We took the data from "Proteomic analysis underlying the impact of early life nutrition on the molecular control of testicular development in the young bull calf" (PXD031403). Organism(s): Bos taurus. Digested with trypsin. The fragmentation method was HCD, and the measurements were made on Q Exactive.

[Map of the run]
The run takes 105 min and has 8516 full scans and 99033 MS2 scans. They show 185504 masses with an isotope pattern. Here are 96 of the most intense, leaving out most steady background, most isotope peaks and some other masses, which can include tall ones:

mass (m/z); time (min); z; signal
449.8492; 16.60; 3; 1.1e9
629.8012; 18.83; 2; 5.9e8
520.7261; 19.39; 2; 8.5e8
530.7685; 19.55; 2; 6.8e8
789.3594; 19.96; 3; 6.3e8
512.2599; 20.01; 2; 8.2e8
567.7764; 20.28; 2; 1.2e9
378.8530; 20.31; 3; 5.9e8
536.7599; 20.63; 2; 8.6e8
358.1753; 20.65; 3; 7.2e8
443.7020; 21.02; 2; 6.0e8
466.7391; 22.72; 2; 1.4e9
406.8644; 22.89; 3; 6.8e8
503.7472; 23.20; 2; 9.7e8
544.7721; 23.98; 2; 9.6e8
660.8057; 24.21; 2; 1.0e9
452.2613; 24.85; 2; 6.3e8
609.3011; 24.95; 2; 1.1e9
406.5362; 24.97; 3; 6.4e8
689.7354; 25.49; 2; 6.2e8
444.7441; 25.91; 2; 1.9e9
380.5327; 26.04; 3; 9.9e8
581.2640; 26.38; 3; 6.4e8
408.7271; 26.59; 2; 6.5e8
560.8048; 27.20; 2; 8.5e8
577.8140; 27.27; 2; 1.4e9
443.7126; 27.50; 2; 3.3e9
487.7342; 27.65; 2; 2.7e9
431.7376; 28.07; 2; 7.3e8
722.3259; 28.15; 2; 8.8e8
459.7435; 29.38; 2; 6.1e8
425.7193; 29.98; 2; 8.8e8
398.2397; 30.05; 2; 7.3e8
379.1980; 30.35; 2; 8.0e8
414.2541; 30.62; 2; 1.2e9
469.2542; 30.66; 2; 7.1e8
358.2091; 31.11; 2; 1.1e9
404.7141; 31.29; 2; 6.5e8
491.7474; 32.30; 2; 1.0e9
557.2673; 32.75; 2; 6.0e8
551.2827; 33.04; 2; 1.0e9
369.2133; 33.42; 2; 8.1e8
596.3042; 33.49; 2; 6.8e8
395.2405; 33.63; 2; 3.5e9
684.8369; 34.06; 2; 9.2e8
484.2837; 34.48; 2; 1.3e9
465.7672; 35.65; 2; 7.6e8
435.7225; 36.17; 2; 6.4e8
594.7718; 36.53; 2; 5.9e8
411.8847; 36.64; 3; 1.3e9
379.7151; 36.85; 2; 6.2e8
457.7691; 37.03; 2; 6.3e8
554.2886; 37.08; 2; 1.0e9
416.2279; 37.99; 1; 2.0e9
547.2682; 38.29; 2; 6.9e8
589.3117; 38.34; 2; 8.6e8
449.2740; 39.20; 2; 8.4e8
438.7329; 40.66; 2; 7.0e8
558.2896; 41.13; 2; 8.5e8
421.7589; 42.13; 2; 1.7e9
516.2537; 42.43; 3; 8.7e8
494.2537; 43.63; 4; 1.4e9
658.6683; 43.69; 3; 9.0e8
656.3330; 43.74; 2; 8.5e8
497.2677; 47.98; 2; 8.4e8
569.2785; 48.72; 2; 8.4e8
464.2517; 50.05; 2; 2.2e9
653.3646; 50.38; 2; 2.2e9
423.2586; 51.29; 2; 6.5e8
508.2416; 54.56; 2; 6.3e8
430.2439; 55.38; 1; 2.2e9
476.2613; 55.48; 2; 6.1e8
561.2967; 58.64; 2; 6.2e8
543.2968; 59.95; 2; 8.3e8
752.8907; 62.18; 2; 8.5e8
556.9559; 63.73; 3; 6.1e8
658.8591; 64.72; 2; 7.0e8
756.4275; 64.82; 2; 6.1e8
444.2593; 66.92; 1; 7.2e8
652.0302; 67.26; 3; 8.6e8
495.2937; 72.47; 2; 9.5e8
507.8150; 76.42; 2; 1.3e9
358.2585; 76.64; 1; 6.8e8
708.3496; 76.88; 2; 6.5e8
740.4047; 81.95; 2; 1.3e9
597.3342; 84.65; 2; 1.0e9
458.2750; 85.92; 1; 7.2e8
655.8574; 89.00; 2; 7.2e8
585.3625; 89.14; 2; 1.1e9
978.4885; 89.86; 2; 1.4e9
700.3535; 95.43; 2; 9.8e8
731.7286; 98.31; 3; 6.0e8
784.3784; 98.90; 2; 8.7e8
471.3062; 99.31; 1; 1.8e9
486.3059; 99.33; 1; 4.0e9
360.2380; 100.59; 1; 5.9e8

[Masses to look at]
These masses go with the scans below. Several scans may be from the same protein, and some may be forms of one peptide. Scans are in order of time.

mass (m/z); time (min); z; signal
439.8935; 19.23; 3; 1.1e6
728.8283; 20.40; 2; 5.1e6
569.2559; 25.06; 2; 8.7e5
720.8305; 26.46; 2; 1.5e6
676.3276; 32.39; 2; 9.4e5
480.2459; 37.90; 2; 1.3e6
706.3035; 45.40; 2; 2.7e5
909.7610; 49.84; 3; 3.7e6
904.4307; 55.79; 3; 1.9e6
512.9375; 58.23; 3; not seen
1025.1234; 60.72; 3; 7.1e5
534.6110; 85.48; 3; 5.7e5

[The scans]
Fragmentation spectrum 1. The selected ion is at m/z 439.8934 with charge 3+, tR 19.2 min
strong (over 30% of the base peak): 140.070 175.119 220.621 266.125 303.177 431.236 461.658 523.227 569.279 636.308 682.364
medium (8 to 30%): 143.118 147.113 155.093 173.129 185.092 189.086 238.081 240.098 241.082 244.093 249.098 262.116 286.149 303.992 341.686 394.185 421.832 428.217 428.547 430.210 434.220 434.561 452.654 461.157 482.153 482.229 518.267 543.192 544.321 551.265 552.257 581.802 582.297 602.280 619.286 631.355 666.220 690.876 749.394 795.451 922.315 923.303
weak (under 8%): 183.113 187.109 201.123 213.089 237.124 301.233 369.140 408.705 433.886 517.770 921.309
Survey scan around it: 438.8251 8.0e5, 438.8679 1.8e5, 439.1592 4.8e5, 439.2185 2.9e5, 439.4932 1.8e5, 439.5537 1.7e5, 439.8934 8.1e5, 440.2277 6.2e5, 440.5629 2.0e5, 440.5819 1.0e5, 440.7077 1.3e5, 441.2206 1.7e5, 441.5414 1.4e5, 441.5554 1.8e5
Leading candidate: HQQELLEHQR - 0.99
From: Histone deacetylase (HDAC4, F1MYR0)
What each peak is: 569.28: y4, 523.23: b4, 636.31: b5, 682.36: y5, 175.12: y1, 266.13: b2, 303.18: y2, 220.62: y3++, 394.19: b3, 749.39: b6, 518.27: y8-NH3++, 795.45: y6, 262.12: b4++, 582.30: y9-NH3++, 551.27: y4-H2O, 581.80: y9-H2O++, 249.10: b2-NH3, 552.26: y4-NH3, 341.69: y5++, 434.22: prec-NH3+++, 286.15: y2-NH3, 619.29: b5-NH3, 189.09: b3-NH3++, 433.89: prec-H2O+++, 517.77: y8-H2O++

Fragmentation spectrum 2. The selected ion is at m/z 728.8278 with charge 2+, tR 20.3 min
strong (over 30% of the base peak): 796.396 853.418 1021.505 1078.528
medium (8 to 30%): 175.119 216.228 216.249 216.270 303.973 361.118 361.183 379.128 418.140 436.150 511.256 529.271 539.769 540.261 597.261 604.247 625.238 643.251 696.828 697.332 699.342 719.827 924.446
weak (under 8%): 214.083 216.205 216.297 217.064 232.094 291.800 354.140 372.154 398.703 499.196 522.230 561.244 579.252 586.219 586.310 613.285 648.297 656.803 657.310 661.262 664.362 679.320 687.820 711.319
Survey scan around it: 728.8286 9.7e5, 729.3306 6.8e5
Leading candidate: SGSM(+15.99)GPAGPP(+15.99)GPAGER - 0.70; or other - 0.30
From: Collagen alpha-1(XVI) chain (COL16A1, A0AAA9TRJ7), if the peptide is right
What each peak is: 796.40: y8, 853.42: y9, 1078.53: y12, 1021.51: y11, 643.25: b8-H2O, 699.34: y7, 539.77: y12++, 697.33: prec-CH4SO++ M+1, 361.12: b4-H2O, 696.83: prec-CH4SO++, 511.26: y11++, 361.18: y3, 924.45: y10, 719.83: prec-H2O++, 175.12: y1, 529.27: y5, 418.14: b5-H2O, 436.15: b5, 597.26: b8-CH4SO, 379.13: b4, 232.09: b3, 661.26: b8, 214.08: b3-H2O, 398.70: y8++, 372.15: b5-CH4SO, 613.29: y13++, 657.31: y14++ M+1, 656.80: y14++

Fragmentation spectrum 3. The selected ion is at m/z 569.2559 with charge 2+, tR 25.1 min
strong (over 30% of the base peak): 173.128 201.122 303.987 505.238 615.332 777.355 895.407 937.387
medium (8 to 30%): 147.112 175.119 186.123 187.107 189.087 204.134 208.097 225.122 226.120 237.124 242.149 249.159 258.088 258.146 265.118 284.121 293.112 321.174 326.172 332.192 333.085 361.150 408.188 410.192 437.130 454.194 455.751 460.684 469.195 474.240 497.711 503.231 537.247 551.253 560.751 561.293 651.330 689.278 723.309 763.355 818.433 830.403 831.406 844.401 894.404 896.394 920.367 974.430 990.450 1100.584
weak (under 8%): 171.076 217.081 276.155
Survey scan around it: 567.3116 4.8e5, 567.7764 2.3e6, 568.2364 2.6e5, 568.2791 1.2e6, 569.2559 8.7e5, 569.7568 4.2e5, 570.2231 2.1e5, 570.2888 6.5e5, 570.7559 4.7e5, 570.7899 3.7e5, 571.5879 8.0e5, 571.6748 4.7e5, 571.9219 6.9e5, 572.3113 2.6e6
Leading candidate: SIC(+57.02)GDC(+57.02)IQGK - 0.98
From: Collagen alpha-1(XVI) chain (COL16A1, A0AAA9TRJ7)
What each peak is: 173.13: a2, 937.39: y8, 777.36: y7, 201.12: b2, 147.11: y1, 204.13: y2, 469.20: y8++, 332.19: y3, 187.11: y2-NH3, 460.68: y8-NH3++, 186.12: y2-H2O, 333.09: int. C(+57.02)GD, 361.15: b3

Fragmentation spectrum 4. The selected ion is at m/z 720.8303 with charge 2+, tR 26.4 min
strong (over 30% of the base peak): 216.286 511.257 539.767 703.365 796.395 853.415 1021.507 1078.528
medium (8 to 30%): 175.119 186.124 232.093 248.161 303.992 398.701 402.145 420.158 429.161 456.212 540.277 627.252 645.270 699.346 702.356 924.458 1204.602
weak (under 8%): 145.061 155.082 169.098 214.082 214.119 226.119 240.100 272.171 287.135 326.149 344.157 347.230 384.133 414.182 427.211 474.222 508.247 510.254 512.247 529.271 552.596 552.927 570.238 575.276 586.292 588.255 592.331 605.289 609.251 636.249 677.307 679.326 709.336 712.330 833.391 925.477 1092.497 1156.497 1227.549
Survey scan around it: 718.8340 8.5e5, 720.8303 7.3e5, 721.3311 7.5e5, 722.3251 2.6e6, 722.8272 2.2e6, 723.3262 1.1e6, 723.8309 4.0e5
Leading candidate: SGSMGPAGPP(+15.99)GPAGER - 0.75; or other - 0.25
From: Collagen alpha-1(XVI) chain (COL16A1, A0AAA9TRJ7), if the peptide is right
What each peak is: 796.40: y8, 853.42: y9, 1021.51: y11, 511.26: y11++, 1078.53: y12, 539.77: y12++, 699.35: y7, 627.25: b8-H2O, 175.12: y1, 232.09: b3, 398.70: y8++, 924.46: y10, 402.15: b5-H2O, 645.27: b8, 420.16: b5, 586.29: y6, 570.24: b7-H2O, 214.08: b3-H2O, 605.29: y13++, 427.21: y9++, 226.12: int. GPA, 169.10: int. PA, 287.14: y2-NH3, 529.27: y5, 344.16: y3-NH3, 677.31: y15++, 145.06: b2, 512.25: y5-NH3, 155.08: int. GP

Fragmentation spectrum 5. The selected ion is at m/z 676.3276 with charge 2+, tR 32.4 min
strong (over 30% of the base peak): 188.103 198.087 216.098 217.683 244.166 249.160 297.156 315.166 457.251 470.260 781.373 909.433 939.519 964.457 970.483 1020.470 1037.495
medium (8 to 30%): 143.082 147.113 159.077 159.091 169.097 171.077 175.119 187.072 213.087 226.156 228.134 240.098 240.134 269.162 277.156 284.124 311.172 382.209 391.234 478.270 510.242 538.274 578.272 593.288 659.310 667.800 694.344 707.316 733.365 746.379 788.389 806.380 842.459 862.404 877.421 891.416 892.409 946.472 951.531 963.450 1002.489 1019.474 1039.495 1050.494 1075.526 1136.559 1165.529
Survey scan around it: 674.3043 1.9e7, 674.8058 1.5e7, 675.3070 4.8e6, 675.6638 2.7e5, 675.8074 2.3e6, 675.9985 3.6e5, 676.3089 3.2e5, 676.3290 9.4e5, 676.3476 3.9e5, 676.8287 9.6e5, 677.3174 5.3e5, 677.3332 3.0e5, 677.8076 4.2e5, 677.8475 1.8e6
Leading candidate: NTVQQSTDSFPK - 0.99
From: ESF1 nucleolar pre-rRNA processing protein homolog (ESF1, A0AAA9TQ21)
What each peak is: 244.17: y2, 216.10: b2, 1037.50: y9, 781.37: y7, 1020.47: y9-NH3, 297.16: b3-H2O, 198.09: b2-H2O, 909.43: y8, 188.10: a2, 315.17: b3, 892.41: y8-NH3, 478.27: y4, 1136.56: y10, 510.24: y9-H2O++, 228.13: int. VQ, 147.11: y1, 694.34: y6, 226.16: y2-H2O, 891.42: y8-H2O, 391.23: y3, 1019.47: y9-H2O, 593.29: y5

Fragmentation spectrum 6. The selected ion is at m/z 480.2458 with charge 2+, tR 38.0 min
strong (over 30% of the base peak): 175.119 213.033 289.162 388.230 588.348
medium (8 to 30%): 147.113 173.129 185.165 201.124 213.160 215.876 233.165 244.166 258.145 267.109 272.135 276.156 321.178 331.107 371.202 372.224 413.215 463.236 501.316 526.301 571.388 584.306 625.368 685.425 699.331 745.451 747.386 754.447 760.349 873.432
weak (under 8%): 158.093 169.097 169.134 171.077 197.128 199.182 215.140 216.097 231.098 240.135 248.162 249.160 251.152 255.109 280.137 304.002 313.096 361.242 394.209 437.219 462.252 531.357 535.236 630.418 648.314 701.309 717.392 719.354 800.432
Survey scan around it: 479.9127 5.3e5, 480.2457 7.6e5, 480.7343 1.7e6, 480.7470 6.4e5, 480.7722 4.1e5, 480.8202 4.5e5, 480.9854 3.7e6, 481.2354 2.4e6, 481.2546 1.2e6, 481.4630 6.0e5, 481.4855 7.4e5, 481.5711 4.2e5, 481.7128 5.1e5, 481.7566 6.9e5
Leading candidate: LFDPDPQK - 0.90
From: Armadillo repeat-containing protein 8 (ARMC8, Q2KI54)
What each peak is: 147.11: y1, 372.22: y3, 584.31: y5, 233.17: a2, 258.15: y2-NH3, 699.33: y6

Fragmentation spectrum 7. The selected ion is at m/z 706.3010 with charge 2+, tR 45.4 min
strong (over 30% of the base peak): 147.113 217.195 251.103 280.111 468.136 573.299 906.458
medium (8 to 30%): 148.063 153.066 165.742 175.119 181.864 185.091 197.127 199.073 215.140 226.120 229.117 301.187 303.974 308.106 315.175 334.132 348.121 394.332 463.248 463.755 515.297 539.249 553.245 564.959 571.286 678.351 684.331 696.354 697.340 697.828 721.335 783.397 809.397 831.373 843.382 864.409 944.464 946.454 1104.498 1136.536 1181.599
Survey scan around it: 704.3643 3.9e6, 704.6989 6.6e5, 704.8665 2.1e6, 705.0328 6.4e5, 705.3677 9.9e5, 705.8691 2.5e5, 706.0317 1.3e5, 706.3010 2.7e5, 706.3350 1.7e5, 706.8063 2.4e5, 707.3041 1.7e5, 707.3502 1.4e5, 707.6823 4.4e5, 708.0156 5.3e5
Leading candidate: C(+57.02)FC(+57.02)LEEPQNSK - 0.99
From: Collagen alpha-1(XVI) chain (COL16A1, A0AAA9TRJ7)
What each peak is: 280.11: a2, 573.30: y5, 468.14: b3, 147.11: y1, 1104.50: y9, 944.46: y8, 308.11: b2, 684.33: y6-H2O

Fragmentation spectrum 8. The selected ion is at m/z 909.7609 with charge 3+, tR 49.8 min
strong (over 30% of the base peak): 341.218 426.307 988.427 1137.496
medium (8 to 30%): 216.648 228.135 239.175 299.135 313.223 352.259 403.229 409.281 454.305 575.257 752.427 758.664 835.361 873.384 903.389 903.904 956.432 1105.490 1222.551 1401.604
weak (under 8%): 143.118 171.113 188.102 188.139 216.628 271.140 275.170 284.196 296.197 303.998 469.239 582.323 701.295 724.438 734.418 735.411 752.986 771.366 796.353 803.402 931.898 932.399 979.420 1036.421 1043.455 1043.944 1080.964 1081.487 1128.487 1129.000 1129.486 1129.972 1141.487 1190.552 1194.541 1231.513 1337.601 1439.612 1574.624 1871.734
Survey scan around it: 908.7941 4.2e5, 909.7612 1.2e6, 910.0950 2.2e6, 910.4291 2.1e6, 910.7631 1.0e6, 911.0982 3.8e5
Leading candidate: GLLGLP(+15.99)GQP(+15.99)GPP(+15.99)GHP(+15.99)GPP(+15.99)GEP(+15.99)GM(+15.99)DGAAGK - 0.35; or other - 0.65
From: Collagen alpha-1(XVI) chain (COL16A1, A0AAA9TRJ7), if the peptide is right
What each peak is: 1137.50: y24++, 988.43: y21++, 426.31: a5, 341.22: b4, 1105.49: y24-CH4SO++, 454.31: b5, 299.14: int. P(+15.99)GQ, 956.43: y21-CH4SO++, 403.23: y5, 313.22: a4, 903.39: y19++, 1401.60: y15, 752.43: b8, 835.36: y9, 575.26: int. P(+15.99)GPP(+15.99)GH, 1222.55: y26++, 284.20: b3, 701.30: y15++, 171.11: b2, 724.44: a8, 1043.46: y22-H2O++, 143.12: a2, 932.40: y20++ M+1, 1337.60: y15-CH4SO, 1043.94: y22-NH3++, 734.42: b8-H2O, 735.41: b8-NH3, 1128.49: y24-H2O++, 931.90: y20++, 979.42: y21-H2O++, 1080.96: y23++, 1231.51: y13, 275.17: y3, 771.37: y9-CH4SO

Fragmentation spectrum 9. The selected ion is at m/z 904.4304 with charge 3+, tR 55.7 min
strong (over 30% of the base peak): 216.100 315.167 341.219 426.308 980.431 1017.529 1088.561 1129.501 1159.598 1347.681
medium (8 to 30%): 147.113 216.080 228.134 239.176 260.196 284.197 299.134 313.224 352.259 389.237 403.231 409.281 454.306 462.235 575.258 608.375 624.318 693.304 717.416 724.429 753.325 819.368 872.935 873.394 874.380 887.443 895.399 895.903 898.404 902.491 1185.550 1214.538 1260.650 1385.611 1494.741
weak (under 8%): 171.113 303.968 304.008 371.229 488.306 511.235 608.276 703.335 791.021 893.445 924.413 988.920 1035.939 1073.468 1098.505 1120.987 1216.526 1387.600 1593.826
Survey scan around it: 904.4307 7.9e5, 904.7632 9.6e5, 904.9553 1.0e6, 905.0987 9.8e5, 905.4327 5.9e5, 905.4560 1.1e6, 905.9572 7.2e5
Leading candidate: GLLGLP(+15.99)GQP(+15.99)GPP(+15.99)GHP(+15.99)GPP(+15.99)GEPGM(+15.99)DGAAGK - 0.30; or GLLGLP(+15.99)GQP(+15.99)GP(+15.99)PGHP(+15.99)GPP(+15.99)GEP(+15.99)GMDGAAGK - 0.10; or other - 0.60
From: Collagen alpha-1(XVI) chain (COL16A1, A0AAA9TRJ7), if the peptide is right
What each peak is (best match): 1129.50: y24++, 980.43: y21++, 341.22: b4, 426.31: a5, 753.33: y16-NH3++, 299.13: int. P(+15.99)GQ, 1385.61: y15, 454.31: b5, 895.90: y19++ M+1, 313.22: a4, 403.23: y5, 147.11: y1, 575.26: int. P(+15.99)GPP(+15.99)GH, 895.40: y19++, 819.37: y9, 1214.54: y26++, 693.30: y15++, 284.20: b3, 1120.99: y24-NH3++, 608.28: y13++, 1035.94: y22-NH3++, 171.11: b2, 1593.83: b17

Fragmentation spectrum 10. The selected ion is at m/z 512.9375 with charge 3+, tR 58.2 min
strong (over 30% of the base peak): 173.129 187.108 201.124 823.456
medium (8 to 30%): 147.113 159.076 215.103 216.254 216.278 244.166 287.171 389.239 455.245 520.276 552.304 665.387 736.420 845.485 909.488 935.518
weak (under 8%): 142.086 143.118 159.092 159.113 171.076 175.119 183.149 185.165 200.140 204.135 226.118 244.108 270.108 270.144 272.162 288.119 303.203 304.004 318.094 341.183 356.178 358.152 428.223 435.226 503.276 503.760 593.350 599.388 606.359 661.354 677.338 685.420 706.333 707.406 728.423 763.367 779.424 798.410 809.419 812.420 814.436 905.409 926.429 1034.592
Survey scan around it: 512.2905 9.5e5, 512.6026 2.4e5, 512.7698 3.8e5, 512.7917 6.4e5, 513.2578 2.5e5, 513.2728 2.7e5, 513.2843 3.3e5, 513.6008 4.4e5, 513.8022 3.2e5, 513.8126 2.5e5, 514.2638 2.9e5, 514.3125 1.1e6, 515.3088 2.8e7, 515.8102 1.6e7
Leading candidate: DVASEVDLTAYKPK selected as M+1 - 0.75; or other - 0.25
From: ESF1 nucleolar pre-rRNA processing protein homolog (ESF1, A0AAA9TQ21), if the peptide is right
What each peak is: 187.11: a2, 147.11: y1, 935.52: y8, 215.10: b2, 244.17: y2, 661.35: y12++, 707.41: y6, 1034.59: y9, 606.36: y5

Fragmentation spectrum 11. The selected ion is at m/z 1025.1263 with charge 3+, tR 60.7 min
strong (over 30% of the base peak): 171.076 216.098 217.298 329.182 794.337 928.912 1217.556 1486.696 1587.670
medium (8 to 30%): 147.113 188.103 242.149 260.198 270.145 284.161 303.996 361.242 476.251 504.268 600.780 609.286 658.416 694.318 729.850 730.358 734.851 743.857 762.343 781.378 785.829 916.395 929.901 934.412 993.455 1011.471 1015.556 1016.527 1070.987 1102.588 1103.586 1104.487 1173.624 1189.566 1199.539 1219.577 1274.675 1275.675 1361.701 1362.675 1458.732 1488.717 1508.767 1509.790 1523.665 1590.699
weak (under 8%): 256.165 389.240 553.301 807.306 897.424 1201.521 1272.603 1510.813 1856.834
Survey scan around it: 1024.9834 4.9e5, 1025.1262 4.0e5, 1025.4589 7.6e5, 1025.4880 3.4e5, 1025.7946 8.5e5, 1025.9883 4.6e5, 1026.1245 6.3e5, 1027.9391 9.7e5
Leading candidate: GHP(+15.99)GSP(+15.99)GPAGSP(+15.99)GLP(+15.99)GVP(+15.99)GSMGDM(+15.99)VNYDEIK - 0.15; or GHP(+15.99)GSP(+15.99)GPAGSP(+15.99)GLP(+15.99)GVP(+15.99)GSM(+15.99)GDMVNYDEIK - 0.10; or GHP(+15.99)GSP(+15.99)GPAGSP(+15.99)GLP(+15.99)GVPGSM(+15.99)GDM(+15.99)VNYDEIK - 0.05; or other - 0.70
From: Collagen alpha-1(XVI) chain (COL16A1, A0AAA9TRJ7), if the peptide is right
What each peak is (best match): 794.34: y14++, 1587.67: y14, 1217.56: b14, 1486.70: b17, 216.10: int. AGS, 171.08: int. P(+15.99)G, 928.91: y17++, 1523.67: y14-CH4SO, 934.41: b11, 694.32: b16++, 1199.54: y10, 147.11: y1, 743.86: b17++, 609.29: b14++, 762.34: y14-CH4SO++, 734.85: b17-H2O++, 916.40: b11-H2O, 781.38: y6, 260.20: y2, 270.15: int. P(+15.99)GV, 1104.49: b13, 504.27: y4, 785.83: y14-NH3++, 1189.57: a14, 284.16: int. P(+15.99)GL, 1856.83: y17, 389.24: y3, 553.30: int. P(+15.99)GLP(+15.99)GV

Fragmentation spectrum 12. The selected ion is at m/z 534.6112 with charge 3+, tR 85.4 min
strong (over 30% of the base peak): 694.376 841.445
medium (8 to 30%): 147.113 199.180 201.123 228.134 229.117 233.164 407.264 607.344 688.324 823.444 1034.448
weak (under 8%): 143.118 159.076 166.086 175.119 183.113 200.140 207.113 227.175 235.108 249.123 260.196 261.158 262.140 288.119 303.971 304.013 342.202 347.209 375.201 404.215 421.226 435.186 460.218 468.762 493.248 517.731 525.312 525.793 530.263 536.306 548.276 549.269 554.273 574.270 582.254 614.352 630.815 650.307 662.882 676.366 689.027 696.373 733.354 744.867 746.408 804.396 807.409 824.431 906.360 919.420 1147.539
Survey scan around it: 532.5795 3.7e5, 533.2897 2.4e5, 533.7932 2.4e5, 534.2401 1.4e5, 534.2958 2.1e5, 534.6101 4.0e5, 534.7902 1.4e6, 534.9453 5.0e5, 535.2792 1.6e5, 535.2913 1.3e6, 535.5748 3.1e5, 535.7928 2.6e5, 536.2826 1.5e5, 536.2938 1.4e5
Leading candidate: ILDLIDDAWREDK - 0.99
From: Anaphase-promoting complex subunit 13 (ANAPC13, Q2NKV2)
What each peak is: 199.18: a2, 688.32: y11++, 1034.45: y8, 147.11: y1, 630.82: y10++, 744.87: y12++, 342.20: b3, 574.27: y9++, 919.42: y7, 1147.54: y9, 227.18: b2, 804.40: y6, 460.22: y7++, 517.73: y8++, 262.14: y2, 530.26: y4-NH3, 733.35: y5

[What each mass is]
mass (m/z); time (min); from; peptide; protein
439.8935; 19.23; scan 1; HQQELLEHQR; HDAC4
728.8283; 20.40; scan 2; SGSM(+15.99)GPAGPP(+15.99)GPAGER (uncertain); COL16A1, if the peptide is right
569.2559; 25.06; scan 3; SIC(+57.02)GDC(+57.02)IQGK; COL16A1
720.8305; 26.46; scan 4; SGSMGPAGPP(+15.99)GPAGER (uncertain); COL16A1, if the peptide is right
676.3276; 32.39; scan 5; NTVQQSTDSFPK; ESF1
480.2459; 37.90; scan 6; LFDPDPQK; ARMC8
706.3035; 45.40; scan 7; C(+57.02)FC(+57.02)LEEPQNSK; COL16A1
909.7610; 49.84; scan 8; GLLGLP(+15.99)GQP(+15.99)GPP(+15.99)GHP(+15.99)GPP(+15.99)GEP(+15.99)GM(+15.99)DGAAGK (only a guess); COL16A1, if the peptide is right
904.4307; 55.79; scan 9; GLLGLP(+15.99)GQP(+15.99)GPP(+15.99)GHP(+15.99)GPP(+15.99)GEPGM(+15.99)DGAAGK (only a guess); COL16A1, if the peptide is right
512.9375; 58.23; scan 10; DVASEVDLTAYKPK selected as M+1 (uncertain); ESF1, if the peptide is right
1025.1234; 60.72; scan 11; GHP(+15.99)GSP(+15.99)GPAGSP(+15.99)GLP(+15.99)GVP(+15.99)GSMGDM(+15.99)VNYDEIK (only a guess); COL16A1, if the peptide is right
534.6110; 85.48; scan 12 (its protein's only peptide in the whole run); ILDLIDDAWREDK; ANAPC13 (rests on one peptide)

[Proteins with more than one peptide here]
- Scans 3 and 7: 2 peptides of Collagen alpha-1(XVI) chain (COL16A1, A0AAA9TRJ7). These scans cover residues 316-326 and 1013-1022 of its 1663 residues. Scans 2, 4, 8, 9 and 11 may belong here too.